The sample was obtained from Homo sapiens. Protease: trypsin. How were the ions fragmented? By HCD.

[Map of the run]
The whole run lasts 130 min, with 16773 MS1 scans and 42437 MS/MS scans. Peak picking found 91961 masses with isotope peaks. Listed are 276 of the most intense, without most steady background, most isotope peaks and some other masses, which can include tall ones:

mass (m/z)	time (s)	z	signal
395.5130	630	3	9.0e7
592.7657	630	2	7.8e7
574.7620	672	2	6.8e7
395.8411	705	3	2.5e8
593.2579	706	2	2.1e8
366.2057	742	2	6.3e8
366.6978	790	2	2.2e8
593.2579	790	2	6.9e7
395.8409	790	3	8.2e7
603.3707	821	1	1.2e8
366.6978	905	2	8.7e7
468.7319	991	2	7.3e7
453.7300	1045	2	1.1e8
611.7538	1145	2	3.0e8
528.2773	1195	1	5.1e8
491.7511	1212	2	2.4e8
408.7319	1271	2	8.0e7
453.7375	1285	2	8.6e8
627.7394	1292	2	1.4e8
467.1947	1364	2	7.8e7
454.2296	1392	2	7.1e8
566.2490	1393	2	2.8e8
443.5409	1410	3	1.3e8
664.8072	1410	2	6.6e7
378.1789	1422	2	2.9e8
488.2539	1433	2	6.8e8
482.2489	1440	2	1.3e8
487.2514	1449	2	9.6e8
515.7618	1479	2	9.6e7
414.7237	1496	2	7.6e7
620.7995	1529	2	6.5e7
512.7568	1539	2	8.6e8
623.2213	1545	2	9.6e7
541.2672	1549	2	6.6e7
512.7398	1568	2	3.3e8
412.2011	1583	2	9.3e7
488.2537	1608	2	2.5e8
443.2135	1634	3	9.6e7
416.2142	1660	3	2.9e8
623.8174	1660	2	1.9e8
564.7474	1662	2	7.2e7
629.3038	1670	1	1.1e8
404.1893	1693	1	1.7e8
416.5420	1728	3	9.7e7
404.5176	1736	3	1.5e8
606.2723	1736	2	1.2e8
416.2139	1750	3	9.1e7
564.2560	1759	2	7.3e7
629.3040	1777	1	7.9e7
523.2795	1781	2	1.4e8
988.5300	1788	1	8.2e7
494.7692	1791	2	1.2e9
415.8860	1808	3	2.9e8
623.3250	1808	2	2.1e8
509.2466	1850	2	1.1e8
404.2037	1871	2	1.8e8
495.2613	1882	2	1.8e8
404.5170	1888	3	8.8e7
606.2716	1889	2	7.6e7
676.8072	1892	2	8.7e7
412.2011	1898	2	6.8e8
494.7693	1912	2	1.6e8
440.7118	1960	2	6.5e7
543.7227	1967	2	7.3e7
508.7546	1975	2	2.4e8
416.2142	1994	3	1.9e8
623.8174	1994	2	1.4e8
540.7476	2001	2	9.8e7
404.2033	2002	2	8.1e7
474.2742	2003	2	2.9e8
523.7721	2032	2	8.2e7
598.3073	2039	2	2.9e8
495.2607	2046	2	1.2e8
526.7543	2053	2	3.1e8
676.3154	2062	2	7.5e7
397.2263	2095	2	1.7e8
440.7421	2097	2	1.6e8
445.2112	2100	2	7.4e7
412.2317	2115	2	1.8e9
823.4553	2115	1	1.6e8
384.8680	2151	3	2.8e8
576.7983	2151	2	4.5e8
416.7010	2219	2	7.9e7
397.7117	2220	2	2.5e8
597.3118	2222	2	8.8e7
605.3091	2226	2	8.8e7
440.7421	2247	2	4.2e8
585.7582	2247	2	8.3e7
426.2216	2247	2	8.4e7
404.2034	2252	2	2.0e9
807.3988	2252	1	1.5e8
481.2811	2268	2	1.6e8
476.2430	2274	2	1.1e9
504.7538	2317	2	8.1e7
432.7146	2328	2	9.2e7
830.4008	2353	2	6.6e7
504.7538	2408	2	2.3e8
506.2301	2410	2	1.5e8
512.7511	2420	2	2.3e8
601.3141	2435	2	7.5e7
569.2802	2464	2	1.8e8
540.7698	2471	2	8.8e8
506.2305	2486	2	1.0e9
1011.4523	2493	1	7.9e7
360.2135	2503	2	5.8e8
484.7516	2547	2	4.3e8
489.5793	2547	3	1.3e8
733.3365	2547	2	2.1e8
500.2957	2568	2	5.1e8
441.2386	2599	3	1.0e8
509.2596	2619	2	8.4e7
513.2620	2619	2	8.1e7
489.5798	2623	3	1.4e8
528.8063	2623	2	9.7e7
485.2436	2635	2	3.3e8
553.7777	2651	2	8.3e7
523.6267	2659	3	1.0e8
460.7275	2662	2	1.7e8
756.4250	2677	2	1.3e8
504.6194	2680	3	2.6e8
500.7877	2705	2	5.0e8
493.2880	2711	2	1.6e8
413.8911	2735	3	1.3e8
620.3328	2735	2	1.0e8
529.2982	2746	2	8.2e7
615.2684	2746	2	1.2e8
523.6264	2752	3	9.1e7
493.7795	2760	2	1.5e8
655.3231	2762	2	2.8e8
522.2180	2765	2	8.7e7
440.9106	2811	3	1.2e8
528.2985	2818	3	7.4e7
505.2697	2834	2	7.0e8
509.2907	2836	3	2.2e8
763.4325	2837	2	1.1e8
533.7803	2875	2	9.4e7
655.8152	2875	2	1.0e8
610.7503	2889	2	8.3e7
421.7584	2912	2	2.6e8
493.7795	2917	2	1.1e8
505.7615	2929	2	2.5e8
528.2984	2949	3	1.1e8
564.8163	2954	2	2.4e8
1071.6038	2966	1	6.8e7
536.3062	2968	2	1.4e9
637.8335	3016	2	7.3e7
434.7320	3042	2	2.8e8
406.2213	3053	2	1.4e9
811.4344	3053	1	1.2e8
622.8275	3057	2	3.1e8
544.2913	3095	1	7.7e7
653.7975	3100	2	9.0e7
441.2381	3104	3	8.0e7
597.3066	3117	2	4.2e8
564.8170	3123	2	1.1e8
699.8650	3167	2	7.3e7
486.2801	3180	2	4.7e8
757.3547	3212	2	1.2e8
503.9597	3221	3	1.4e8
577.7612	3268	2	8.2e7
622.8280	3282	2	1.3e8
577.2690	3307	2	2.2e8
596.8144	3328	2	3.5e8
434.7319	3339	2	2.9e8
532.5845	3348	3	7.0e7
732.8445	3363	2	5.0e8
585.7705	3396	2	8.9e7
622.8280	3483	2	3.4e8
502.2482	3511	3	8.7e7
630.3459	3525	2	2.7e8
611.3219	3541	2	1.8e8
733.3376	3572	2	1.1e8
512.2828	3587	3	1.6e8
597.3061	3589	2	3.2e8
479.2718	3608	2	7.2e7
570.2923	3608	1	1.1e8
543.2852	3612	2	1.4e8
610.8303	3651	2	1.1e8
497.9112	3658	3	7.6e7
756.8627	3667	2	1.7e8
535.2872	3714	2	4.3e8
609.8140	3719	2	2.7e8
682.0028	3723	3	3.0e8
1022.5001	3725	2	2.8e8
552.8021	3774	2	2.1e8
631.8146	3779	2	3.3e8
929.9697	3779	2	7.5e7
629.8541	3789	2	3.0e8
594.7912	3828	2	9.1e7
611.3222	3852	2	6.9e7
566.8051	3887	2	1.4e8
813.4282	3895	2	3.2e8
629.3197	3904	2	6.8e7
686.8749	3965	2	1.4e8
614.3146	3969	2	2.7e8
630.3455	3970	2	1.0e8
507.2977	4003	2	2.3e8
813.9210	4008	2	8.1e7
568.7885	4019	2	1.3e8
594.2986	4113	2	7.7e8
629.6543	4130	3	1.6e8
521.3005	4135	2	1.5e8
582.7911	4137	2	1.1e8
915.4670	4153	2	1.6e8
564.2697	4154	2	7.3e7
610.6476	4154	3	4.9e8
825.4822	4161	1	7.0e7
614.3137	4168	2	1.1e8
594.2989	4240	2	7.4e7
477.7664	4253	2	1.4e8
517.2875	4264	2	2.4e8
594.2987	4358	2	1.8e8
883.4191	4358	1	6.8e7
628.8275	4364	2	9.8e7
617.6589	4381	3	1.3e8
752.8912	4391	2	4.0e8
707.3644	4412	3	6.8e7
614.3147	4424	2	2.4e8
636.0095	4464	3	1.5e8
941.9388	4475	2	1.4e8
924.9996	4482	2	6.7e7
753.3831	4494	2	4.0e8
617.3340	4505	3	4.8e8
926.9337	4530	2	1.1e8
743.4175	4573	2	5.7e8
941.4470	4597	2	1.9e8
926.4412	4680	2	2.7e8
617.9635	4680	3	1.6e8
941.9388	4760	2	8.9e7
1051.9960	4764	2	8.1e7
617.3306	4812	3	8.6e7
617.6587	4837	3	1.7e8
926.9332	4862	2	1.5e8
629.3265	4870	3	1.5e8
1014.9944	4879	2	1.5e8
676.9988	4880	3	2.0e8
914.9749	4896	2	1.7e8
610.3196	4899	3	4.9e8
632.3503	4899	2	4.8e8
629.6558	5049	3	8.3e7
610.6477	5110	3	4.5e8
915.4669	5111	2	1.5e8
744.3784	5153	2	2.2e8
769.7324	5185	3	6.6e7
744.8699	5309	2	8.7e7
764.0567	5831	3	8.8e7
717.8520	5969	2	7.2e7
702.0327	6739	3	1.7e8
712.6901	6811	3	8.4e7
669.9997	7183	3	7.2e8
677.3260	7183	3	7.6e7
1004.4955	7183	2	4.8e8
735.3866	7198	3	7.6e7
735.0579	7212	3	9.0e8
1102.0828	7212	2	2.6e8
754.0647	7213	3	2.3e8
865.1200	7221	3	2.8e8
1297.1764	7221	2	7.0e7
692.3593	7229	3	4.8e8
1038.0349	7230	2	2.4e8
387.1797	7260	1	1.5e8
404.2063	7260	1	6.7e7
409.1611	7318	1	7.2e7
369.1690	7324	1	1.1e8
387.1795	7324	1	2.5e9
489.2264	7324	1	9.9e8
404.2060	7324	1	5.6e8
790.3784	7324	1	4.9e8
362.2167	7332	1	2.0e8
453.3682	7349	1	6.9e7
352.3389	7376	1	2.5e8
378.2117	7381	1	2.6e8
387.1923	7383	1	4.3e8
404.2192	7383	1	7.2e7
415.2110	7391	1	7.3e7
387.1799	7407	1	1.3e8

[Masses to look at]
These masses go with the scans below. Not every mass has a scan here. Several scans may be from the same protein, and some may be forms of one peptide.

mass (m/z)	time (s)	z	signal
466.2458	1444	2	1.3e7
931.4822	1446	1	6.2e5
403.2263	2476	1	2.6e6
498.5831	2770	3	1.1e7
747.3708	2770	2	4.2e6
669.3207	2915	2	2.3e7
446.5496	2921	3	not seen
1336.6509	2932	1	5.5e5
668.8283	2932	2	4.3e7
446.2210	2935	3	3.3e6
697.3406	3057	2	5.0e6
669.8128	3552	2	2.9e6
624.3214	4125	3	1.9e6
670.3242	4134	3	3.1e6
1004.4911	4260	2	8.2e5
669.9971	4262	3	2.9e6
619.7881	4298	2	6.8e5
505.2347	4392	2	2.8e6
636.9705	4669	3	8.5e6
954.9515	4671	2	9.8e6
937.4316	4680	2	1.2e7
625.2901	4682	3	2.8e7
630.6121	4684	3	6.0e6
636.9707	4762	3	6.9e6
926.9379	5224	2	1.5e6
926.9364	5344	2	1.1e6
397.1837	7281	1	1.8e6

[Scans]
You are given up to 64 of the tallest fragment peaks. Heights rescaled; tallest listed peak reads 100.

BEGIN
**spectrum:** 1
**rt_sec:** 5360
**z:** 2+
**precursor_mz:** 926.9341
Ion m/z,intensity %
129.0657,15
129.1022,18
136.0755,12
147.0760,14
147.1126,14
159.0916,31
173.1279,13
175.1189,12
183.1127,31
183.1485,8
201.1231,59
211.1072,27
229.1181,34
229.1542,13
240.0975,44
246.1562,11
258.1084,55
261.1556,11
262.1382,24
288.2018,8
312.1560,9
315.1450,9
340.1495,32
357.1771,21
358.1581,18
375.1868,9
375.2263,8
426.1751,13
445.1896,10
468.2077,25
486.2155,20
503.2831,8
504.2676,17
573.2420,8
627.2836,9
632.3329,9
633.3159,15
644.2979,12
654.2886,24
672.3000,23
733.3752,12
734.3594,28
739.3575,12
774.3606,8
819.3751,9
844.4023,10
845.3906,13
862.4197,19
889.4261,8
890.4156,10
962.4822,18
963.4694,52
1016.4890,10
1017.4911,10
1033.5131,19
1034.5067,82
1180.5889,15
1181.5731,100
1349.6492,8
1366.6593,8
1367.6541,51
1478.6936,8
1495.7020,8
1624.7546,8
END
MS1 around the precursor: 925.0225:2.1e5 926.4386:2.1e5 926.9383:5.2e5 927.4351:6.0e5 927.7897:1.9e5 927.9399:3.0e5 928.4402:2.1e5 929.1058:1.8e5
Fragment ions: 129.1022 [y1-H2O] | 147.1126 [y1] | 159.0916 [imm(W)] | 201.1231 [a2] | 211.1072 [b2-H2O] | 229.1181 [b2] | 240.0975 [int. EQ-H2O] | 258.1084 [int. EQ] | 262.1382 [y2] | 315.1450 [int. QW] | 340.1495 [b3-H2O] | 357.1771 [int. VEQ] | 358.1581 [b3] | 375.2263 [y3] | 468.2077 [b4-H2O] | 486.2155 [b4] | 504.2676 [y4] | 633.3159 [y5] | 654.2886 [b5-H2O] | 672.3000 [b5] | 734.3594 [y6] | 739.3575 [y12-H2O²⁺] | 819.3751 [b6] | 844.4023 [y7-H2O] | 845.3906 [y7-NH3] | 862.4197 [y7] | 890.4156 [b7] | 963.4694 [y8] | 1016.4890 [y9-H2O] | 1017.4911 [y9-NH3] | 1034.5067 [y9] | 1181.5731 [y10] | 1349.6492 [y11-H2O] | 1367.6541 [y11] | 1478.6936 [y12-NH3] | 1495.7020 [y12] | 1624.7546 [y13]
Proposed peptides:
#1 EVEQWFATQTEELN[+0.9840]K	0.98
From: Keratin, type I cuticular Ha3-II (KRT33B, Q14525) (or a close relative)

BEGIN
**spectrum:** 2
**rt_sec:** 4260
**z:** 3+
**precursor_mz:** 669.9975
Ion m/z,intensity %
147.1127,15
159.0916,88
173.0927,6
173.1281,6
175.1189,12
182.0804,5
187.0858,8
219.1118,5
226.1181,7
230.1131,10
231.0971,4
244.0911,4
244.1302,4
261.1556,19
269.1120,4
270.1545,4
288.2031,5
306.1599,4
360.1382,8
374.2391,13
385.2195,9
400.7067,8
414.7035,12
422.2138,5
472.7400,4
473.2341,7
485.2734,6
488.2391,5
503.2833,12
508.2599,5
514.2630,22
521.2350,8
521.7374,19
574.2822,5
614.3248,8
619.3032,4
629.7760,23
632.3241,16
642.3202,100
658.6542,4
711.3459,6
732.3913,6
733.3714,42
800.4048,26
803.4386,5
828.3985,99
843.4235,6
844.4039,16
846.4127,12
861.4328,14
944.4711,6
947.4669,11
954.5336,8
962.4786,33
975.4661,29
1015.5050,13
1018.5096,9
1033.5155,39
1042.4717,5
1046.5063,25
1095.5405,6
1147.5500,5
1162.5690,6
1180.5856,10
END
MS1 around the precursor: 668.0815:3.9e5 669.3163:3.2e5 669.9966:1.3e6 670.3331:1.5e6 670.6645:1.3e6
Fragment ions: 147.1127 [y1] | 159.0916 [imm(W)] | 173.0927 [int. AT] | 219.1118 [int. FA] | 230.1131 [int. TQ] | 231.0971 [int. TE] | 244.1302 [y2-NH3] | 261.1556 [y2] | 360.1382 [int. TEE] | 374.2391 [y3] | 385.2195 [b3] | 414.7035 [b6²⁺] | 422.2138 [y7-H2O²⁺] | 472.7400 [y8-H2O²⁺] | 473.2341 [y8-NH3²⁺] | 485.2734 [y4-H2O] | 488.2391 [b7²⁺] | 503.2833 [y4] | 508.2599 [y9-H2O²⁺] | 514.2630 [b4] | 574.2822 [b9²⁺] | 614.3248 [a5] | 632.3241 [y5] | 642.3202 [b5] | 733.3714 [y6] | 800.4048 [a6] | 828.3985 [b6] | 843.4235 [y7-H2O] | 844.4039 [y7-NH3] | 861.4328 [y7] | 944.4711 [y8-H2O] | 947.4669 [a7] | 962.4786 [y8] | 975.4661 [b7] | 1015.5050 [y9-H2O] | 1018.5096 [a8] | 1033.5155 [y9] | 1046.5063 [b8] | 1147.5500 [b9] | 1162.5690 [y10-H2O] | 1180.5856 [y10]
Proposed peptides:
#1 REVEQWFATQTEELNK	0.99
From: Keratin, type I cuticular Ha3-II (KRT33B, Q14525) (or a close relative)

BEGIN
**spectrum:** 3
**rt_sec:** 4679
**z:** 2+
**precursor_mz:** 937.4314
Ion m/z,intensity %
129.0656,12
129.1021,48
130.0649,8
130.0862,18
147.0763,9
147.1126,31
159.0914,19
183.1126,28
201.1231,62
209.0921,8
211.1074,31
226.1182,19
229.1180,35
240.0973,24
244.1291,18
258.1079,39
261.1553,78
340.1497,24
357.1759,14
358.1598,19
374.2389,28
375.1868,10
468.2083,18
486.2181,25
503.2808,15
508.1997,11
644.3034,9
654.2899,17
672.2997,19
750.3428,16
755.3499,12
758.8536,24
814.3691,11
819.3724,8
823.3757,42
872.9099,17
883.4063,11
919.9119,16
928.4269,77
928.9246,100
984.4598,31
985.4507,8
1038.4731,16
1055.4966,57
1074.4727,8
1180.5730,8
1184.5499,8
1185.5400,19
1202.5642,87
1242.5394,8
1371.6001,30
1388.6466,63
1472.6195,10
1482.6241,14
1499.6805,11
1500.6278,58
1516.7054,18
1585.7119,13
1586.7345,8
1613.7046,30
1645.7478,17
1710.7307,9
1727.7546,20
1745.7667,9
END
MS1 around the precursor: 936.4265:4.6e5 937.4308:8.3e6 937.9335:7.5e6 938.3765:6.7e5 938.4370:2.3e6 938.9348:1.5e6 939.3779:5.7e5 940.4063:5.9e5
Fragment ions: none
Proposed peptides: unassigned

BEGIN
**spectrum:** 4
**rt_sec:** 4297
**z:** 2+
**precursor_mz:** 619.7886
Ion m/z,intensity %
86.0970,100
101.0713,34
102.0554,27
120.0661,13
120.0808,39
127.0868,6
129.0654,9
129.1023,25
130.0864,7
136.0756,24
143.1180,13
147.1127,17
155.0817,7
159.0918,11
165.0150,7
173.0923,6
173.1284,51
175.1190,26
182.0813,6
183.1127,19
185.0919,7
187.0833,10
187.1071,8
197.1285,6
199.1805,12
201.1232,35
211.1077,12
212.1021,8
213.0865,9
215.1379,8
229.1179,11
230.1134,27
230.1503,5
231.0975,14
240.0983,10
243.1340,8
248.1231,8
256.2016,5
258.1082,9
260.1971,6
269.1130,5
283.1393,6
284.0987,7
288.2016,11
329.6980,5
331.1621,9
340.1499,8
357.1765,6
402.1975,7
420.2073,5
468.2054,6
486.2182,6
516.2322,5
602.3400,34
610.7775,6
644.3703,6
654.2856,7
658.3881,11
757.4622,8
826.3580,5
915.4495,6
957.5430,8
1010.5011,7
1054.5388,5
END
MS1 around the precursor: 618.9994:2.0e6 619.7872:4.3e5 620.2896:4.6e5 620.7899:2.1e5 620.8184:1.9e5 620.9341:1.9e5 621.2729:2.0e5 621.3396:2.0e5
Against scan 1, the neutral mass is about 614.29 Da lighter. Recurring here: that scan's b2 and b4. Moved by the same mass: scan 1's y6 to 120.0661 (y1 here), y7 to 248.1231 (y2 here), y9 to 420.2073 (y4 here).
Fragment ions: 101.0713 [imm(Q)] | 102.0554 [a1] | 120.0661 [y1] | 120.0808 [imm(F)] | 159.0918 [imm(W)] | 201.1232 [a2] | 211.1077 [b2-H2O] | 229.1179 [b2] | 230.1134 [y2-H2O] | 231.0975 [y2-NH3] | 248.1231 [y2] | 331.1621 [y3-H2O] | 340.1499 [b3-H2O] | 357.1765 [int. VEQ] | 402.1975 [y4-H2O] | 420.2073 [y4] | 468.2054 [b4-H2O] | 486.2182 [b4] | 610.7775 [prec-H2O²⁺] | 654.2856 [b5-H2O]
Proposed peptides:
#1 EVEQWFATQT	0.99
From: Keratin, type I cuticular Ha3-II (KRT33B, Q14525) (or a close relative)

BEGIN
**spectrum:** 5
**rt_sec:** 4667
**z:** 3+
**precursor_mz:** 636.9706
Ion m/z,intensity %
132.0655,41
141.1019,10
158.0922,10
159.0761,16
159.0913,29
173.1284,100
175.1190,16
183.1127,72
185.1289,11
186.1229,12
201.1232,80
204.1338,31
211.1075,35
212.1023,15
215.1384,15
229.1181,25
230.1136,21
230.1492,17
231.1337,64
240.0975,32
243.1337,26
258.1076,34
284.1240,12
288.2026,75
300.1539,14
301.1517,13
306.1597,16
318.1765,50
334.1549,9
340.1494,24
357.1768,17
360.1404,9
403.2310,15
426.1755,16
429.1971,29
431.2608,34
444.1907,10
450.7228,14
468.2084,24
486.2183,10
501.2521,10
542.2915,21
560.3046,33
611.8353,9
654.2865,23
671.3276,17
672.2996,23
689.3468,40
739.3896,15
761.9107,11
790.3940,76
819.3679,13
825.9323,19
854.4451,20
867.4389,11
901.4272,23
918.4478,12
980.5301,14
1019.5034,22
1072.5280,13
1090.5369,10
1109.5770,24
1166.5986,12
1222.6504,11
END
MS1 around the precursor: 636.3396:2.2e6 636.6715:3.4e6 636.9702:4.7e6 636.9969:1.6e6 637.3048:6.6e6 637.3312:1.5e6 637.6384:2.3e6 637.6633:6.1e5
Fragment ions: none
Proposed peptides: no peptide assigned

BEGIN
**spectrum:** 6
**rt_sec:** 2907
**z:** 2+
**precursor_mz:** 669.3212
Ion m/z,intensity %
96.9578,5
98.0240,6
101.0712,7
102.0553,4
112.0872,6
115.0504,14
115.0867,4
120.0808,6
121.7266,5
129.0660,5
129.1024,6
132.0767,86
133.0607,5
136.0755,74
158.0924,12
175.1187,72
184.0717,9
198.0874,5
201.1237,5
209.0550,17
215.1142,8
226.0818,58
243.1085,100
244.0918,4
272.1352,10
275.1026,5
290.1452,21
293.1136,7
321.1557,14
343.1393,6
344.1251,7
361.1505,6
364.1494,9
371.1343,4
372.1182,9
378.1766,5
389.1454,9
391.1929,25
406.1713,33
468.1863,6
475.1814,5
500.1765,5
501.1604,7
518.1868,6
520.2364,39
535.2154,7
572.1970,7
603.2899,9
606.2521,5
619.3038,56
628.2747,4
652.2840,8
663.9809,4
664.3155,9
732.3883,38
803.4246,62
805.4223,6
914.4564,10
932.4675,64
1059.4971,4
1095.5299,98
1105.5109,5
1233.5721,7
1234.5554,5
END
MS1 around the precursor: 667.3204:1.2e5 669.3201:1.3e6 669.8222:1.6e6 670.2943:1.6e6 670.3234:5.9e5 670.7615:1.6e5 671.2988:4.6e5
Fragment ions: 101.0712 [imm(Q)] | 102.0553 [imm(E)] | 112.0872 [imm(R-NH3)] | 136.0755 [imm(Y)] | 158.0924 [y1-NH3] | 175.1187 [y1] | 215.1142 [a2] | 226.0818 [b2-NH3] | 243.1085 [b2] | 272.1352 [y2-H2O] | 275.1026 [int. YE-H2O] | 290.1452 [y2] | 293.1136 [int. YE] | 364.1494 [int. YEA] | 378.1766 [a3] | 389.1454 [b3-NH3] | 391.1929 [y3] | 406.1713 [b3] | 518.1868 [b4-NH3] | 520.2364 [y4] | 535.2154 [b4] | 603.2899 [y10-H2O²⁺] | 606.2521 [b5] | 619.3038 [y5] | 732.3883 [y6] | 803.4246 [y7] | 914.4564 [y8-H2O] | 932.4675 [y8] | 1095.5299 [y9]
Proposed peptides:
#1 NQYEALVETN[+0.9840]R	0.99
From: Keratin, type I cuticular Ha3-II (KRT33B, Q14525) (or a close relative)

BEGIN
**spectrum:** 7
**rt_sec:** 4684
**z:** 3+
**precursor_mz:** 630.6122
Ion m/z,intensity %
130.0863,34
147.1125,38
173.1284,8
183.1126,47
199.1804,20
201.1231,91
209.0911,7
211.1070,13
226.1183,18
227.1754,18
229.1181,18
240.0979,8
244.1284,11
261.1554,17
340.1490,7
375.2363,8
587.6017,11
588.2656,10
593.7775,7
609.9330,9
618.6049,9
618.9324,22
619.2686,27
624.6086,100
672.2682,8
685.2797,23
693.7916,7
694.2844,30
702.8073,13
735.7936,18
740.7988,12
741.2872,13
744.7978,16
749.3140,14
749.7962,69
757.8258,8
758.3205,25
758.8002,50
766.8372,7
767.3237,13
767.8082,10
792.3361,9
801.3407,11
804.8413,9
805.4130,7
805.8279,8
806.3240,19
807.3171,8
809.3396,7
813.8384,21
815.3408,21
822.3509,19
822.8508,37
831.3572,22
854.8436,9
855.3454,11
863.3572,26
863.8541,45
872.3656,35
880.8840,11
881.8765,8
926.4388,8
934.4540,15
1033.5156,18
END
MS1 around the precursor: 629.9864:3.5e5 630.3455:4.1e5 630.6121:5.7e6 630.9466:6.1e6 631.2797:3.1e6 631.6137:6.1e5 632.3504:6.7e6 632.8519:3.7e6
Fragment ions: 130.0863 [y1-NH3] | 147.1125 [y1] | 201.1231 [a2] | 211.1070 [b2-H2O] | 229.1181 [b2] | 244.1284 [y2-NH3] | 261.1554 [y2] | 340.1490 [b3-H2O] | 624.6086 [prec-H2O³⁺] | 702.8073 [y11²⁺] | 757.8258 [y12-H2O²⁺] | 758.3205 [y12-NH3²⁺] | 766.8372 [y12²⁺] | 822.3509 [y13-H2O²⁺] | 822.8508 [y13-NH3²⁺] | 831.3572 [y13²⁺] | 880.8840 [y14²⁺]
Proposed peptides:
#1 EVEQWFATQTEELNK, carrying a calcium ion in place of two protons (+37.947 Da) at an undetermined site	0.40
#2 another sequence or form	0.60
From: Keratin, type I cuticular Ha3-II (KRT33B, Q14525) (or a close relative), if the peptide is right

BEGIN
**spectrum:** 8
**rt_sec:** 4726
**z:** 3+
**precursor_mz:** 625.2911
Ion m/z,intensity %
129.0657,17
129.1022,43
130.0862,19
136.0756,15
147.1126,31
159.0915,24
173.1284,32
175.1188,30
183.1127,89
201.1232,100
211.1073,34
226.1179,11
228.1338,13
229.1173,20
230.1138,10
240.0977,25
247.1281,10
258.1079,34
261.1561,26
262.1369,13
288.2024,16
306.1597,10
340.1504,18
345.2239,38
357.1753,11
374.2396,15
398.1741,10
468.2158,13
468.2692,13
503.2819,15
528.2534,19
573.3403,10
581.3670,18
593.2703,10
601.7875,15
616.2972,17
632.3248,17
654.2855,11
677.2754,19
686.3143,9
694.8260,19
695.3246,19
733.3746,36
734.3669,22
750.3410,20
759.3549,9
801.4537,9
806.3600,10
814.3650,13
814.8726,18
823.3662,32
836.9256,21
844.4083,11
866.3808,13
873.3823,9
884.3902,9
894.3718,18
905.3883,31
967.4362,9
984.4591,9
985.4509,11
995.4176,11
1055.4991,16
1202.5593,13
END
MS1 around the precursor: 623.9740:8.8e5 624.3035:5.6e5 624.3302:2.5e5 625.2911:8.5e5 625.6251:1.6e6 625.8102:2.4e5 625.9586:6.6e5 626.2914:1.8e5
Fragment ions: none
Proposed peptides: not identified

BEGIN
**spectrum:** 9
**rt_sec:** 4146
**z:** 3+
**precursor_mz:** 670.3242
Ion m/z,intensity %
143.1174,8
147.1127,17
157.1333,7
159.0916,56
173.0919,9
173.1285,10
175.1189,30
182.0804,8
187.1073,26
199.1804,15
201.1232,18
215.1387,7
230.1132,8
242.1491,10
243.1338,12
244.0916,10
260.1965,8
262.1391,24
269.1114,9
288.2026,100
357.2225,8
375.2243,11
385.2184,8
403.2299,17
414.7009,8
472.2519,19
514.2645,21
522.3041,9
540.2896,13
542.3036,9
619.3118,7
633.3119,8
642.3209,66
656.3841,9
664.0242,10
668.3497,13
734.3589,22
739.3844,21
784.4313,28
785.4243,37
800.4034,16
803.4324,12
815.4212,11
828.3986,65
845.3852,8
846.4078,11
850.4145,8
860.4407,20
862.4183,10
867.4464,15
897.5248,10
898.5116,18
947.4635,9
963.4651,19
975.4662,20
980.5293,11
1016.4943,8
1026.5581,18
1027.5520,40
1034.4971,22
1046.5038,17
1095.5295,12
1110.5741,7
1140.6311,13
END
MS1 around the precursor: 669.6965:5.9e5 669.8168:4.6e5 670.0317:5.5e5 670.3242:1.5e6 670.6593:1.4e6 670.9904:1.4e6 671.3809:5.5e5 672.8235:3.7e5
Compared with scan 2, this peptide measures about 0.98 Da heavier. Shared peaks include that scan's b3, b4, b5, b6, b6²⁺, b7, b8 and y1. Shifted by that mass: scan 2's y2 to 262.1391, y3 to 375.2243, y5 to 633.3119, y6 to 734.3589, y7 to 862.4183.
Fragment ions: 147.1127 [y1] | 159.0916 [imm(W)] | 262.1391 [y2] | 357.2225 [a3] | 375.2243 [y3] | 385.2184 [b3] | 414.7009 [b6²⁺] | 514.2645 [b4] | 633.3119 [y5] | 642.3209 [b5] | 734.3589 [y6] | 800.4034 [a6] | 828.3986 [b6] | 845.3852 [y7-NH3] | 862.4183 [y7] | 963.4651 [y8] | 975.4662 [b7] | 1016.4943 [y9-H2O] | 1034.4971 [y9] | 1046.5038 [b8]
Proposed peptides:
#1 REVEQWFATQTEELN[+0.9840]K	0.99
From: Keratin, type I cuticular Ha3-II (KRT33B, Q14525) (or a close relative)

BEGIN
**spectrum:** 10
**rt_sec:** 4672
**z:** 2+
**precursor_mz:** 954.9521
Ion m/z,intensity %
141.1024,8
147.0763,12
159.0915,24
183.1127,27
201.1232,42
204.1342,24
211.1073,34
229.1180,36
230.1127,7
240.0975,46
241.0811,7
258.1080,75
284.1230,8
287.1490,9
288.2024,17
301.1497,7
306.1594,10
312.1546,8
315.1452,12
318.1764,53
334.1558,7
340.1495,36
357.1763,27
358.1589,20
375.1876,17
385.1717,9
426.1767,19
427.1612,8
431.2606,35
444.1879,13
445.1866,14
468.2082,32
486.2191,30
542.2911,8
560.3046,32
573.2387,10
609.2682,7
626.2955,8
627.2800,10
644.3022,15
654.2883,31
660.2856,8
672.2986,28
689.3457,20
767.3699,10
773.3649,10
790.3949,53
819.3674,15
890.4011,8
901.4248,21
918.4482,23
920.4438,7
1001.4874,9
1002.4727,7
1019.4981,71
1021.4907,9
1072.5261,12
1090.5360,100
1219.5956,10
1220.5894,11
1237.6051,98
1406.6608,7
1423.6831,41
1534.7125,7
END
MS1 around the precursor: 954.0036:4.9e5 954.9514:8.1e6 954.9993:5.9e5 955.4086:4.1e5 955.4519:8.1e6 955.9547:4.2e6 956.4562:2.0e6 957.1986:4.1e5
Fragment ions: none
Proposed peptides: unidentified

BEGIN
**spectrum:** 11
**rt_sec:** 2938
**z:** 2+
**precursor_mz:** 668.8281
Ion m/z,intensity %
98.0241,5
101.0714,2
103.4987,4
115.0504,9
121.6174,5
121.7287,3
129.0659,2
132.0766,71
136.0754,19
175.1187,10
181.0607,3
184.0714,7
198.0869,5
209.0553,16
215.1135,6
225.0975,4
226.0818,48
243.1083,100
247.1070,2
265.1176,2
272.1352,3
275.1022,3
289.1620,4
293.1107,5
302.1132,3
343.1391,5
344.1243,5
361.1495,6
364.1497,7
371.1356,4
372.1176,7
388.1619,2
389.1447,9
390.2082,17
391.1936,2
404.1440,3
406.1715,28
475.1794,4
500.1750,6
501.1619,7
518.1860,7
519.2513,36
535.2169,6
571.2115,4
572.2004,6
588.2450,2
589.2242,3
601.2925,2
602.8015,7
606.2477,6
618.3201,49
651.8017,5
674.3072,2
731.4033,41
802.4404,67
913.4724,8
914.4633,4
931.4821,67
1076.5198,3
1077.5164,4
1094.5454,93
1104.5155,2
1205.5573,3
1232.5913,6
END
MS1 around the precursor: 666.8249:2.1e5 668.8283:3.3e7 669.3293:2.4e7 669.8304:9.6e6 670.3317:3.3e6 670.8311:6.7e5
Compared with scan 6, the neutral mass is about 0.99 Da lighter. The peaks in common include scan 6's b2, b3, b4, b5 and y1. Moved by the same mass: that scan's y2 to 289.1620, y3 to 390.2082, y4 to 519.2513, y5 to 618.3201, y6 to 731.4033.
Fragment ions: 101.0714 [imm(Q)] | 136.0754 [imm(Y)] | 175.1187 [y1] | 215.1135 [a2] | 225.0975 [b2-H2O] | 226.0818 [b2-NH3] | 243.1083 [b2] | 265.1176 [int. YE-CO] | 272.1352 [y2-NH3] | 275.1022 [int. YE-H2O] | 289.1620 [y2] | 293.1107 [int. YE] | 364.1497 [int. YEA] | 388.1619 [b3-H2O] | 389.1447 [b3-NH3] | 390.2082 [y3] | 406.1715 [b3] | 518.1860 [b4-NH3] | 519.2513 [y4] | 535.2169 [b4] | 588.2450 [b5-H2O] | 589.2242 [b5-NH3] | 601.2925 [y5-NH3] | 602.8015 [y10-H2O²⁺] | 606.2477 [b5] | 618.3201 [y5] | 731.4033 [y6] | 802.4404 [y7] | 913.4724 [y8-H2O] | 914.4633 [y8-NH3] | 931.4821 [y8] | 1077.5164 [y9-NH3] | 1094.5454 [y9]
Proposed peptides:
#1 NQYEALVETNR	0.99
From: Keratin, type I cuticular Ha3-II (KRT33B, Q14525) (or a close relative)

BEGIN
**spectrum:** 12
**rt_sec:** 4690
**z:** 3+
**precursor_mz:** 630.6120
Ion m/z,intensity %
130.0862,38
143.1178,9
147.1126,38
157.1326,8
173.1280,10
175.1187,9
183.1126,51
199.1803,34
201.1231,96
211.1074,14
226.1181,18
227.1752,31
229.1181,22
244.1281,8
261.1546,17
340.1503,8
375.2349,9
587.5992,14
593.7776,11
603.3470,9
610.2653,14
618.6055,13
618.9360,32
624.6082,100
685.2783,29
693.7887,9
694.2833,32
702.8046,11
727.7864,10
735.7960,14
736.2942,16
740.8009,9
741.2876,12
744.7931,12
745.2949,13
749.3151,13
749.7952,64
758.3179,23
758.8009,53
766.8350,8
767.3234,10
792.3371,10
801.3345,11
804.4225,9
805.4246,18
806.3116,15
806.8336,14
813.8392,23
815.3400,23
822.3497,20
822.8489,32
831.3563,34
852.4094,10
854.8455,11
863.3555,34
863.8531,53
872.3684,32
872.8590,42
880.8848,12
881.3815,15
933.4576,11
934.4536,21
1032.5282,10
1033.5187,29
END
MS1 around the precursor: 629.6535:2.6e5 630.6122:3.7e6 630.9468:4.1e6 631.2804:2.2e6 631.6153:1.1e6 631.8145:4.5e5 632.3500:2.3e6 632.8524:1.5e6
Fragment ions: 130.0862 [y1-NH3] | 147.1126 [y1] | 201.1231 [a2] | 211.1074 [b2-H2O] | 229.1181 [b2] | 244.1281 [y2-NH3] | 261.1546 [y2] | 340.1503 [b3-H2O] | 587.5992 [y14³⁺] | 624.6082 [prec-H2O³⁺] | 694.2833 [y11-NH3²⁺] | 702.8046 [y11²⁺] | 758.3179 [y12-NH3²⁺] | 766.8350 [y12²⁺] | 822.3497 [y13-H2O²⁺] | 822.8489 [y13-NH3²⁺] | 831.3563 [y13²⁺] | 872.3684 [y14-NH3²⁺] | 880.8848 [y14²⁺] | 881.3815 [y14²⁺ isotope]
Proposed peptides:
#1 EVEQWFATQTEELNK plus a calcium ion in place of two protons (+37.947 Da), site not determined	0.40
#2 another sequence or form	0.60
From: Keratin, type I cuticular Ha3-II (KRT33B, Q14525) (or a close relative), if the peptide is right

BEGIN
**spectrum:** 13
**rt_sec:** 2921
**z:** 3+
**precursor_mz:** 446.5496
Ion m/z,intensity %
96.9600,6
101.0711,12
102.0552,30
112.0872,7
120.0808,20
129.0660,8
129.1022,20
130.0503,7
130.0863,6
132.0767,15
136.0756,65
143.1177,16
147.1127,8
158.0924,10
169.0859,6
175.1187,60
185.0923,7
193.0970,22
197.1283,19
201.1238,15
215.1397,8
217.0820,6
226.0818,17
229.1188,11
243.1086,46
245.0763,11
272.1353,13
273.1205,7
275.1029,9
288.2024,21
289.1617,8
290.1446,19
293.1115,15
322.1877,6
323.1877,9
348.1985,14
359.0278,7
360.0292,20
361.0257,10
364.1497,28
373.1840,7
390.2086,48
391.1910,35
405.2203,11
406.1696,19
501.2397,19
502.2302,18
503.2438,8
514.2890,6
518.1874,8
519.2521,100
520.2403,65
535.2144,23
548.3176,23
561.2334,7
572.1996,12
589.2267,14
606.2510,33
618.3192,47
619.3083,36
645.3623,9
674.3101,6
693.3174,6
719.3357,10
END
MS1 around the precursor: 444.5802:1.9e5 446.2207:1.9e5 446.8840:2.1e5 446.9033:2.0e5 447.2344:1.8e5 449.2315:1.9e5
Same neutral mass as scan 6, in a different charge state and at about the same time. The peaks in common include that scan's b3, b4, b5, y1, y2, y3, y4 and y5.
Fragment ions: 101.0711 [imm(Q)] | 102.0552 [imm(E)] | 112.0872 [imm(R-NH3)] | 136.0756 [imm(Y)] | 158.0924 [y1-NH3] | 175.1187 [y1] | 201.1238 [int. VE-CO] | 217.0820 [int. TN[+0.9840]] | 226.0818 [b2-NH3] | 229.1188 [int. VE] | 243.1086 [b2] | 272.1353 [y2-H2O] | 273.1205 [y2-NH3] | 275.1029 [int. YE-H2O] | 290.1446 [y2] | 293.1115 [int. YE] | 364.1497 [int. YEA] | 373.1840 [y3-H2O] | 391.1910 [y3] | 406.1696 [b3] | 502.2302 [y4-H2O] | 518.1874 [b4-NH3] | 520.2403 [y4] | 535.2144 [b4] | 589.2267 [b5-NH3] | 606.2510 [b5] | 619.3083 [y5] | 719.3357 [b6]
Proposed peptides:
#1 NQYEALVETN[+0.9840]R	0.50
#2 another sequence or form	0.50
From: Keratin, type I cuticular Ha3-II (KRT33B, Q14525) (or a close relative), if the peptide is right

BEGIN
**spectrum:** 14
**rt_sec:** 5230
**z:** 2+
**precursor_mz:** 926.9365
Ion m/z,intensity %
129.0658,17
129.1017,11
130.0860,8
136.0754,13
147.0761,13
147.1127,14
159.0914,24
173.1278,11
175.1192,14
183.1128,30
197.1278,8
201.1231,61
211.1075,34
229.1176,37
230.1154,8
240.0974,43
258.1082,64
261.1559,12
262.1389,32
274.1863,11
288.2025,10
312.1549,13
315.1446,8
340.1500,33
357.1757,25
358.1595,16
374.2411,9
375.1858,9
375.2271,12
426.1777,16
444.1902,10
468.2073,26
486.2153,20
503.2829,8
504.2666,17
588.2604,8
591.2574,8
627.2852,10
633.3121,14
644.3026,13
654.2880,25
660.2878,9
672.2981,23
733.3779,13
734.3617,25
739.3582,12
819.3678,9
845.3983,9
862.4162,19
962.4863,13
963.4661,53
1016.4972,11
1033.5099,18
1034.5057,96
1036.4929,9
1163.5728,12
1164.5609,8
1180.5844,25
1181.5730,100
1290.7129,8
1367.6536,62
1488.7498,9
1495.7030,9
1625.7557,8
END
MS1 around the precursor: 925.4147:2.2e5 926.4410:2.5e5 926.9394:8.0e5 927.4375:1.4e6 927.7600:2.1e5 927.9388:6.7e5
Same precursor as scan 1, but 2 min earlier. Shared peaks include scan 1's y5, y6, y7, y8, y9, y10, y11 and y12.
Fragment ions: 129.1017 [y1-H2O] | 130.0860 [y1-NH3] | 147.1127 [y1] | 159.0914 [imm(W)] | 201.1231 [a2] | 211.1075 [b2-H2O] | 229.1176 [b2] | 230.1154 [int. TQ] | 240.0974 [int. EQ-H2O] | 258.1082 [int. EQ] | 262.1389 [y2] | 315.1446 [int. QW] | 340.1500 [b3-H2O] | 357.1757 [int. VEQ] | 358.1595 [b3] | 375.2271 [y3] | 426.1777 [int. EQW-H2O] | 444.1902 [int. EQW] | 468.2073 [b4-H2O] | 486.2153 [b4] | 504.2666 [y4] | 591.2574 [int. EQWF] | 633.3121 [y5] | 644.3026 [a5] | 654.2880 [b5-H2O] | 672.2981 [b5] | 734.3617 [y6] | 739.3582 [y12-H2O²⁺] | 819.3678 [b6] | 845.3983 [y7-NH3] | 862.4162 [y7] | 963.4661 [y8] | 1016.4972 [y9-H2O] | 1034.5057 [y9] | 1163.5728 [y10-H2O] | 1164.5609 [y10-NH3] | 1181.5730 [y10] | 1367.6536 [y11] | 1495.7030 [y12]
Proposed peptides:
#1 EVEQWFATQTEELN[+0.9840]K	0.95
From: Keratin, type I cuticular Ha3-II (KRT33B, Q14525) (or a close relative)

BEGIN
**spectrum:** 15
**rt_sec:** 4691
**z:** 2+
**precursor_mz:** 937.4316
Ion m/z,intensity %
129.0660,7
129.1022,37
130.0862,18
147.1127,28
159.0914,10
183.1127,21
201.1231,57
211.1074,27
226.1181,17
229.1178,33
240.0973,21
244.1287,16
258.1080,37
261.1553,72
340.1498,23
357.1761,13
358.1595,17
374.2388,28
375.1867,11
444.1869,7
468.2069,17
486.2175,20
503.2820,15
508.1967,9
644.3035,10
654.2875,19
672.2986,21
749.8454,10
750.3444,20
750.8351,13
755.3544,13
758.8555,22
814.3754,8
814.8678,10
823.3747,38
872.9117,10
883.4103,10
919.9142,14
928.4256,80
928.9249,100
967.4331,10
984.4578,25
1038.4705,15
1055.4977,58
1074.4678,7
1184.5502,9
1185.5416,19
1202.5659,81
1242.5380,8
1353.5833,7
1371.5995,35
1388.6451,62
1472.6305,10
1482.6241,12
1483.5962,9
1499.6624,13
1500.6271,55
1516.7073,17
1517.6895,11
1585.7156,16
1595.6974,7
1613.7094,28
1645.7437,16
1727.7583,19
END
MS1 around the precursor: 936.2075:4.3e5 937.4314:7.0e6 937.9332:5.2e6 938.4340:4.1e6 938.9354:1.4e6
Fragment ions: none
Proposed peptides: none found

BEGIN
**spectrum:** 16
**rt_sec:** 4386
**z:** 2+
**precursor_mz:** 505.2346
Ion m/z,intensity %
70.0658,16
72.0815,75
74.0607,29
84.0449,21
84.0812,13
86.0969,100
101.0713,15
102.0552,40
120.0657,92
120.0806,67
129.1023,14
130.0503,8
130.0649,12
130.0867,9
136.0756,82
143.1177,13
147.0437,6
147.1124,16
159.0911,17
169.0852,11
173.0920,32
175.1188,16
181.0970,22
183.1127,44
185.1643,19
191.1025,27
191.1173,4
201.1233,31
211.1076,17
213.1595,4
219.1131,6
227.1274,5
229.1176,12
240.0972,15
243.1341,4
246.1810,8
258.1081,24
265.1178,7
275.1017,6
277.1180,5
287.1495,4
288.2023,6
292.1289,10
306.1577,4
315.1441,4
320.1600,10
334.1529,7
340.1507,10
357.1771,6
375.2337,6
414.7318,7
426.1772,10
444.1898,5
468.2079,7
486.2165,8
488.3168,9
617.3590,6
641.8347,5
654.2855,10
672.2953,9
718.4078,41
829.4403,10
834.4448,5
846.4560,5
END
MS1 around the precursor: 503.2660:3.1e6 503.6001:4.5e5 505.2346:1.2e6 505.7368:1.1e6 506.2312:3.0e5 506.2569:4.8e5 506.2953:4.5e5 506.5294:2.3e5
Compared with scan 4, this peptide measures about 229.11 Da lighter. The peaks in common include that scan's b2, b4 and y1. Shifted by that mass: scan 4's y4 to 191.1025 (y2 here).
Fragment ions: 72.0815 [imm(V)] | 74.0607 [imm(T)] | 84.0449 [imm(E-H2O)] | 101.0713 [imm(Q)] | 102.0552 [a1] | 120.0657 [y1] | 120.0806 [imm(F)] | 159.0911 [imm(W)] | 173.0920 [y2-H2O] | 191.1025 [y2] | 201.1233 [a2] | 211.1076 [b2-H2O] | 229.1176 [b2] | 320.1600 [y3-H2O] | 340.1507 [b3-H2O] | 357.1771 [int. VEQ] | 426.1772 [int. EQW-H2O] | 444.1898 [int. EQW] | 468.2079 [b4-H2O] | 486.2165 [b4] | 654.2855 [b5-H2O] | 672.2953 [b5]
Proposed peptides:
#1 EVEQWFAT	0.99
From: Keratin, type I cuticular Ha3-II (KRT33B, Q14525) (or a close relative)

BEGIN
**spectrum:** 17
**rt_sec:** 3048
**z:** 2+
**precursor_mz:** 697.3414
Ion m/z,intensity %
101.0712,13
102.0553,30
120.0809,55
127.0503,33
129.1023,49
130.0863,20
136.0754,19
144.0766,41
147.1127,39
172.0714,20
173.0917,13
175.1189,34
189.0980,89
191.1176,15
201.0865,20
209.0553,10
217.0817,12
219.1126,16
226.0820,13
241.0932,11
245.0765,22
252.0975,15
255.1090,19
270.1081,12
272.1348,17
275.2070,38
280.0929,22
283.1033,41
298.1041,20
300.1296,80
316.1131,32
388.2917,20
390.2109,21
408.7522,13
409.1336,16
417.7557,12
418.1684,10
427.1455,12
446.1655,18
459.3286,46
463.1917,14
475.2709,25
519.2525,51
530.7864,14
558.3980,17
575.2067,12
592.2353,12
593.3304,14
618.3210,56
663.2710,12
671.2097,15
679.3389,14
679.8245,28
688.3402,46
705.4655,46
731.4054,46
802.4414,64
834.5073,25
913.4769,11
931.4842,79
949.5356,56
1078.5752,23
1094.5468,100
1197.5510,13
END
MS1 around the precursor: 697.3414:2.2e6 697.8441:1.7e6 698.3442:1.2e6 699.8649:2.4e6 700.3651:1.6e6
Compared with scan 11, the neutral mass is about 57.03 Da heavier. Recurring here: scan 11's y1, y3, y4, y5, y6, y7, y8 and y9. Moved by the same mass: scan 11's b2 to 300.1296, b3 to 463.1917, b4 to 592.2353, b5 to 663.2710.
Fragment ions: 101.0712 [imm(Q)] | 102.0553 [imm(E)] | 136.0754 [imm(Y)] | 144.0766 [a1] | 172.0714 [b1] | 173.0917 [int. EA-CO] | 175.1189 [y1] | 201.0865 [int. EA] | 272.1348 [a2] | 283.1033 [b2-NH3] | 300.1296 [b2] | 390.2109 [y3] | 446.1655 [b3-NH3] | 463.1917 [b3] | 519.2525 [y4] | 575.2067 [b4-NH3] | 592.2353 [b4] | 618.3210 [y5] | 663.2710 [b5] | 688.3402 [prec-H2O²⁺] | 731.4054 [y6] | 802.4414 [y7] | 913.4769 [y8-H2O] | 931.4842 [y8] | 1094.5468 [y9]
Proposed peptides:
#1 [+57.0215]-NQYEALVETNR	0.85
#2 another sequence or form	0.15
From: Keratin, type I cuticular Ha3-II (KRT33B, Q14525) (or a close relative)

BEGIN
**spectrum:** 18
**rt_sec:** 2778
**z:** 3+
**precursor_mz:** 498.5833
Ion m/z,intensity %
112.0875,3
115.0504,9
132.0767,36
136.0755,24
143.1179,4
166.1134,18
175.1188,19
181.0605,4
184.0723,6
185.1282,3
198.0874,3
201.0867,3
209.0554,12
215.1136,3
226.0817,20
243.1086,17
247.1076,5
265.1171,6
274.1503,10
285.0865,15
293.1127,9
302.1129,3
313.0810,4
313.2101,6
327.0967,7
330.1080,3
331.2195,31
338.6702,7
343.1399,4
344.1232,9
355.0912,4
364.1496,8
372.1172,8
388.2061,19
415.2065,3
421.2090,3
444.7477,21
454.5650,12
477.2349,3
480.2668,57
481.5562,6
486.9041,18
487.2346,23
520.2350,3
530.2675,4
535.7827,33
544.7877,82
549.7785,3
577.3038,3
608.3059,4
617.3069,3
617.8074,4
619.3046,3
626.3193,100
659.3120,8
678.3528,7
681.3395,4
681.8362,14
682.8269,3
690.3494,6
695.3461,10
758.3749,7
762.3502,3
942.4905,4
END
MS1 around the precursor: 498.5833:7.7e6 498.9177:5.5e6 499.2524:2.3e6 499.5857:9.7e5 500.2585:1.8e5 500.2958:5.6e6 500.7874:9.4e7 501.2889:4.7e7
Fragment ions: 112.0875 [imm(R-NH3)] | 136.0755 [imm(Y)] | 166.1134 [y2²⁺] | 175.1188 [y1] | 185.1282 [int. AL] | 201.0867 [int. EA] | 215.1136 [a2] | 226.0817 [b2-NH3] | 243.1086 [b2] | 265.1171 [int. YE-CO] | 274.1503 [y4²⁺] | 293.1127 [int. YE] | 313.2101 [y2-H2O] | 331.2195 [y2] | 338.6702 [y5²⁺] | 364.1496 [int. YEA] | 388.2061 [y6²⁺] | 444.7477 [y7²⁺] | 477.2349 [int. YEAL] | 480.2668 [y8²⁺] | 530.2675 [y4-NH3] | 535.7827 [y9-H2O²⁺] | 544.7877 [y9²⁺] | 617.8074 [y10-NH3²⁺] | 626.3193 [y10²⁺] | 659.3120 [y5-NH3] | 681.3395 [y11-H2O²⁺] | 681.8362 [y11-NH3²⁺] | 690.3494 [y11²⁺] | 758.3749 [y6-NH3] | 942.4905 [y8-NH3]
Proposed peptides:
#1 NQYEALVETN[+0.9840]RR	0.99
From: Keratin, type I cuticular Ha3-II (KRT33B, Q14525) (or a close relative)

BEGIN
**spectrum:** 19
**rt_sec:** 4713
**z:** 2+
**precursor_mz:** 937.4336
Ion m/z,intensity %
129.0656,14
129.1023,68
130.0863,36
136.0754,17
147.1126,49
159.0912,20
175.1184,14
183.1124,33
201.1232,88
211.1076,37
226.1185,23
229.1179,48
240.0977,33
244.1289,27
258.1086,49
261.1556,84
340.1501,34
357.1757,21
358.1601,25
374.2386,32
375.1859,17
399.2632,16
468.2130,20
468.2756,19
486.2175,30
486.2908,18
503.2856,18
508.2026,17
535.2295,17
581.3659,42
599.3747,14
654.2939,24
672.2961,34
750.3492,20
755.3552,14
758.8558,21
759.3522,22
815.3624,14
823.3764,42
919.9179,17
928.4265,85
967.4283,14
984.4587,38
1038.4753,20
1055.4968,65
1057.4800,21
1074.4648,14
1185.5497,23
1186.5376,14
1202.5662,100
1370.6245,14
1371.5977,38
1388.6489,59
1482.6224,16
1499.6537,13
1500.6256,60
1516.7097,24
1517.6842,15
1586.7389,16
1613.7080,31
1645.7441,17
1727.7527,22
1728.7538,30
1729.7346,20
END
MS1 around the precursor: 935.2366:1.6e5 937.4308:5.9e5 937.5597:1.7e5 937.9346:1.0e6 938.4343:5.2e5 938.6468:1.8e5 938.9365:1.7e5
Against scan 14, this peptide measures about 20.99 Da heavier. Recurring here: scan 14's b2, b3, b4, b5 and y1. Shifted by that mass: scan 14's y6 to 755.3552, y8 to 984.4587, y9 to 1055.4968, y10 to 1202.5662, y11 to 1388.6489.
Fragment ions: 129.1023 [y1-H2O] | 130.0863 [y1-NH3] | 147.1126 [y1] | 159.0912 [imm(W)] | 201.1232 [a2] | 211.1076 [b2-H2O] | 229.1179 [b2] | 240.0977 [int. EQ-H2O] | 244.1289 [y2-NH3] | 258.1086 [int. EQ] | 261.1556 [y2] | 340.1501 [b3-H2O] | 357.1757 [int. VEQ] | 358.1601 [b3] | 374.2386 [y3] | 468.2130 [b4-H2O] | 486.2175 [b4] | 503.2856 [y4] | 508.2026 [int. E[+21.9819]ELN] | 672.2961 [b5] | 750.3492 [y12-NH3²⁺] | 755.3552 [y6] | 758.8558 [y12²⁺] | 759.3522 [y12²⁺ isotope] | 823.3764 [y13²⁺] | 928.4265 [prec-H2O²⁺] | 967.4283 [y8-NH3] | 984.4587 [y8] | 1038.4753 [y9-NH3] | 1055.4968 [y9] | 1185.5497 [y10-NH3] | 1202.5662 [y10] | 1370.6245 [y11-H2O] | 1388.6489 [y11] | 1482.6224 [b12-H2O] | 1500.6256 [b12] | 1516.7097 [y12] | 1613.7080 [b13] | 1645.7441 [y13] | 1727.7527 [b14] | 1728.7538 [b14 isotope]
Proposed peptides:
#1 EVEQWFATQTEELNK, carrying a sodium ion in place of a proton (+21.982 Da) at an undetermined site	0.90
From: Keratin, type I cuticular Ha3-II (KRT33B, Q14525) (or a close relative)

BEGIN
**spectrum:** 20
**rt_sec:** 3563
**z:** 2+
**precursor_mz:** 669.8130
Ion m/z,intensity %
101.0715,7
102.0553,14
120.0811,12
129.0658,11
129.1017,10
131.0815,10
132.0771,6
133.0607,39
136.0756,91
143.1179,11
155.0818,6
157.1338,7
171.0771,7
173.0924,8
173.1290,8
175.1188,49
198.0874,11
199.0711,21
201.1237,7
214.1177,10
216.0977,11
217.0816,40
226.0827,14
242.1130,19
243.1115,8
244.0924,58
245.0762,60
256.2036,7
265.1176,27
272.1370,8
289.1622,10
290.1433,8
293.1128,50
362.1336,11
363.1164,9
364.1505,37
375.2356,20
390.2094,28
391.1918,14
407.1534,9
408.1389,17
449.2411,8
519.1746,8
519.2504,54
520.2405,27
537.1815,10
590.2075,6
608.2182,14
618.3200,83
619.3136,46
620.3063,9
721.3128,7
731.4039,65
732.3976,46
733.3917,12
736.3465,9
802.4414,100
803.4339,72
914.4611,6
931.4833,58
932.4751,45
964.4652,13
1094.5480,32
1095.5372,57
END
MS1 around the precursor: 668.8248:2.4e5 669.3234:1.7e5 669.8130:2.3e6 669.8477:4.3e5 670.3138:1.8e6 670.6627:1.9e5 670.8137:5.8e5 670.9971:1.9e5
Relative to scan 11, this peptide measures about 1.97 Da heavier. Shared peaks include scan 11's y2, y3, y4, y5, y6, y7, y8 and y9. Shifted by that mass: that scan's b2 to 245.0762, b3 to 408.1389, b4 to 537.1815, b5 to 608.2182.
Fragment ions: 102.0553 [imm(E)] | 136.0756 [imm(Y)] | 175.1188 [y1] | 198.0874 [int. TN-H2O] | 216.0977 [int. TN] | 217.0816 [a2] | 245.0762 [b2] | 265.1176 [int. Q[+0.9840]Y-CO] | 272.1370 [y2-NH3] | 289.1622 [y2] | 293.1128 [int. Q[+0.9840]Y] | 364.1505 [int. YEA] | 390.2094 [y3] | 408.1389 [b3] | 519.1746 [b4-H2O] | 519.2504 [y4] | 537.1815 [b4] | 590.2075 [b5-H2O] | 608.2182 [b5] | 618.3200 [y5] | 731.4039 [y6] | 802.4414 [y7] | 914.4611 [y8-NH3] | 931.4833 [y8] | 1094.5480 [y9]
Proposed peptides:
#1 N[+0.9840]Q[+0.9840]YEALVETNR	0.95
From: Keratin, type I cuticular Ha3-II (KRT33B, Q14525) (or a close relative)

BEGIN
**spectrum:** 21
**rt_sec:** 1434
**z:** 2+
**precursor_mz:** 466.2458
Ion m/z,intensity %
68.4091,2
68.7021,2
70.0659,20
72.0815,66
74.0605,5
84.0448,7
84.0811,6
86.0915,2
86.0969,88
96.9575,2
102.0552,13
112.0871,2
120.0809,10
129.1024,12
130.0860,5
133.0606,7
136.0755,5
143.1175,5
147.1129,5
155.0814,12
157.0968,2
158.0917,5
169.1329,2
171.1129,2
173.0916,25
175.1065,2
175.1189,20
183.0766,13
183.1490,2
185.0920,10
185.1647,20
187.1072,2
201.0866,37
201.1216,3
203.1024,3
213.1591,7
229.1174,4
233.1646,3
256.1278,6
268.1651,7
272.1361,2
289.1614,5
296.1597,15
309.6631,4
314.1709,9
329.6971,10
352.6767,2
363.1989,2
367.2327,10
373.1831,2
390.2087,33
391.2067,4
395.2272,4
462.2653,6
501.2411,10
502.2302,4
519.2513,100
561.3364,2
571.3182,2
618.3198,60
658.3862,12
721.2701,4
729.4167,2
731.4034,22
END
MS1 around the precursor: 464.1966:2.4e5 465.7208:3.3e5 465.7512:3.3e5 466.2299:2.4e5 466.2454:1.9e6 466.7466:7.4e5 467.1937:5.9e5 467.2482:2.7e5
Relative to scan 11, this peptide measures about 405.16 Da lighter. Recurring here: scan 11's y1, y2, y3, y4, y5 and y6. Moved by the same mass: scan 11's b5 to 201.0866 (b2 here).
Fragment ions: 72.0815 [imm(V)] | 74.0605 [imm(T)] | 84.0448 [imm(E-H2O)] | 86.0969 [imm(L/I)] | 102.0552 [a1] | 112.0871 [imm(R-NH3)] | 158.0917 [y1-NH3] | 173.0916 [a2] | 175.1189 [y1] | 183.0766 [b2-H2O] | 185.1647 [int. LV-CO] | 201.0866 [b2] | 201.1216 [int. VE-CO] | 213.1591 [int. LV] | 229.1174 [int. VE] | 272.1361 [y2-NH3] | 289.1614 [y2] | 296.1597 [b3-H2O] | 309.6631 [y5²⁺] | 314.1709 [b3] | 373.1831 [y3-NH3] | 390.2087 [y3] | 395.2272 [b4-H2O] | 501.2411 [y4-H2O] | 502.2302 [y4-NH3] | 519.2513 [y4] | 618.3198 [y5] | 731.4034 [y6]
Proposed peptides:
#1 EALVETNR	0.99
From: Keratin, type I cuticular Ha3-II (KRT33B, Q14525) (or a close relative)

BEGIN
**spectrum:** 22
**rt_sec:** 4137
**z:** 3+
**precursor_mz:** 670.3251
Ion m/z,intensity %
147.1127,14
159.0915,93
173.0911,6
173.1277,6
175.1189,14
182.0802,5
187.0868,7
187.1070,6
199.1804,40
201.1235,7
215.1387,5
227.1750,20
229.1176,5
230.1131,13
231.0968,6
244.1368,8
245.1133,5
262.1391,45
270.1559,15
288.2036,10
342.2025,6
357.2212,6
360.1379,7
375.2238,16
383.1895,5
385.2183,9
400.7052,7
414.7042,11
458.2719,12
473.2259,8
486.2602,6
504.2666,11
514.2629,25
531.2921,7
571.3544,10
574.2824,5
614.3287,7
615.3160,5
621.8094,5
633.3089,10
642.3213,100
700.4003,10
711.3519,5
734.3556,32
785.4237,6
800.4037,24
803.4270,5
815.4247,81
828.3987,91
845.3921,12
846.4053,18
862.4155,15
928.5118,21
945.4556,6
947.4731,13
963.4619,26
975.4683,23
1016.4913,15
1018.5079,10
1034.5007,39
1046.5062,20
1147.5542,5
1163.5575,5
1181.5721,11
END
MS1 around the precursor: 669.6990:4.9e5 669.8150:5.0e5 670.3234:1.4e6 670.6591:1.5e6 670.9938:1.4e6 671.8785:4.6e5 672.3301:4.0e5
Same precursor as scan 9 and at about the same time. The peaks in common include scan 9's y1, y2, y3, y5, y6, y7, y8 and y9.
Fragment ions: 147.1127 [y1] | 159.0915 [imm(W)] | 173.0911 [int. AT] | 201.1235 [int. EV-CO] | 229.1176 [int. EV] | 230.1131 [int. TQ] | 231.0968 [int. TE] | 245.1133 [y2-NH3] | 262.1391 [y2] | 357.2212 [a3] | 360.1379 [int. TEE] | 375.2238 [y3] | 385.2183 [b3] | 414.7042 [b6²⁺] | 473.2259 [y8-H2O²⁺] | 486.2602 [y4-H2O] | 504.2666 [y4] | 514.2629 [b4] | 574.2824 [b9²⁺] | 614.3287 [a5] | 633.3089 [y5] | 642.3213 [b5] | 734.3556 [y6] | 800.4037 [a6] | 828.3987 [b6] | 845.3921 [y7-NH3] | 862.4155 [y7] | 945.4556 [y8-H2O] | 947.4731 [a7] | 963.4619 [y8] | 975.4683 [b7] | 1016.4913 [y9-H2O] | 1018.5079 [a8] | 1034.5007 [y9] | 1046.5062 [b8] | 1147.5542 [b9] | 1163.5575 [y10-H2O] | 1181.5721 [y10]
Proposed peptides:
#1 REVEQWFATQTEELN[+0.9840]K	0.99
From: Keratin, type I cuticular Ha3-II (KRT33B, Q14525) (or a close relative)

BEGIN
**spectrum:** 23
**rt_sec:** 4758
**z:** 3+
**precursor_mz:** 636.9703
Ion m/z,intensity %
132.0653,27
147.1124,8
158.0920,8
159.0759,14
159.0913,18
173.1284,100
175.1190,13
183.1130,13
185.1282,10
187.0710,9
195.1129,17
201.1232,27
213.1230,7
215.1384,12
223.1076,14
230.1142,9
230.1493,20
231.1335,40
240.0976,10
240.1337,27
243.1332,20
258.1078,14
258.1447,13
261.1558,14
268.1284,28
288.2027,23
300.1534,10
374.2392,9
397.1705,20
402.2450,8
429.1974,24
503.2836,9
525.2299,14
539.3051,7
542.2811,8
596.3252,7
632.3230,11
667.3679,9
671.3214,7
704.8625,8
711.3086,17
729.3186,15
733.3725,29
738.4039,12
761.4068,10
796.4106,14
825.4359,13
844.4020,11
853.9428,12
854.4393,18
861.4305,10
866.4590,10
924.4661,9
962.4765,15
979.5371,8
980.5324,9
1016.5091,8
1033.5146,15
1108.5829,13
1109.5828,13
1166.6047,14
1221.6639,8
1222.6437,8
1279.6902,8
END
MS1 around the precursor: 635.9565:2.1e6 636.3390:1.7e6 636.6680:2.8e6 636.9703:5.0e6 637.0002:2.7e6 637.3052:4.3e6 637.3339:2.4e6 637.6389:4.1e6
Compared with scan 19, the neutral mass is about 35.04 Da heavier. Recurring here: scan 19's y1, y2, y3 and y4.
Fragment ions: 147.1124 [y1] | 159.0759 [a1] | 159.0913 [imm(W)] | 258.1447 [a2] | 261.1558 [y2] | 268.1284 [b2-H2O] | 374.2392 [y3] | 397.1705 [b3-H2O] | 503.2836 [y4] | 525.2299 [b4-H2O] | 632.3230 [y5] | 711.3086 [b5-H2O] | 729.3186 [b5] | 733.3725 [y6] | 844.4020 [y7-NH3] | 861.4305 [y7] | 962.4765 [y8] | 1033.5146 [y9]
Proposed peptides:
#1 E[+57.0215]VEQWFATQTEELNK	0.50
#2 [+57.0215]-EVEQWFATQTEELNK	0.35
#3 another sequence or form	0.15
Positional isomers that this scan does not fully resolve.
From: Keratin, type I cuticular Ha3-II (KRT33B, Q14525) (or a close relative)

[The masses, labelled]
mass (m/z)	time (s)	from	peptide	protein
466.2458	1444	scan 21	EALVETNR	KRT33B (or a close relative)
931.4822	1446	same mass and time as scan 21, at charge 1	EALVETNR	KRT33B (or a close relative)
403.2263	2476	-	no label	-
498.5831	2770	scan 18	NQYEALVETN[+0.9840]RR	KRT33B (or a close relative)
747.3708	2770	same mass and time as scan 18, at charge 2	NQYEALVETN[+0.9840]RR	KRT33B (or a close relative)
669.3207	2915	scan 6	NQYEALVETN[+0.9840]R	KRT33B (or a close relative)
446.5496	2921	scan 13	NQYEALVETN[+0.9840]R (uncertain)	KRT33B (or a close relative), if the peptide is right
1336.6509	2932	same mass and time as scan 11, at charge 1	NQYEALVETNR	KRT33B (or a close relative)
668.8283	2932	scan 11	NQYEALVETNR	KRT33B (or a close relative)
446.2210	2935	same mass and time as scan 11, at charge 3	NQYEALVETNR	KRT33B (or a close relative)
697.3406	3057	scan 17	[+57.0215]-NQYEALVETNR	KRT33B (or a close relative)
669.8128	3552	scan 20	N[+0.9840]Q[+0.9840]YEALVETNR	KRT33B (or a close relative)
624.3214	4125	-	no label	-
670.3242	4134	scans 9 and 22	REVEQWFATQTEELN[+0.9840]K	KRT33B (or a close relative)
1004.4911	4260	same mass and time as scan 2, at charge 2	REVEQWFATQTEELNK	KRT33B (or a close relative)
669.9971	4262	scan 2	REVEQWFATQTEELNK	KRT33B (or a close relative)
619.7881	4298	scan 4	EVEQWFATQT	KRT33B (or a close relative)
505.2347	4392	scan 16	EVEQWFAT	KRT33B (or a close relative)
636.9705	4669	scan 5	no label	-
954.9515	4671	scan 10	no label	-
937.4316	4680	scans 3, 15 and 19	EVEQWFATQTEELNK plus a sodium ion in place of a proton (+21.982 Da), site not determined	KRT33B (or a close relative)
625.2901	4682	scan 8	no label	-
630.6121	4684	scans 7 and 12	EVEQWFATQTEELNK with a calcium ion in place of two protons (+37.947 Da); the site is not settled (only a guess)	KRT33B (or a close relative), if the peptide is right
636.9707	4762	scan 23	E[+57.0215]VEQWFATQTEELNK (site uncertain)	KRT33B (or a close relative)
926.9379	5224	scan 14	EVEQWFATQTEELN[+0.9840]K	KRT33B (or a close relative)
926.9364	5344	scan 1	EVEQWFATQTEELN[+0.9840]K	KRT33B (or a close relative)
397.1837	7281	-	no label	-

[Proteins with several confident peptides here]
- Scans 1, 2, 4, 6, 9, 11, 14, 16, 17, 18, 19, 20, 21, 22 and 23: 7 peptides of Keratin, type I cuticular Ha3-II (KRT33B, Q14525). These scans cover residues 230-256 of its 404 residues. 5 of the peptides could also come from a close relative. Scans 7, 12 and 13 may belong here too.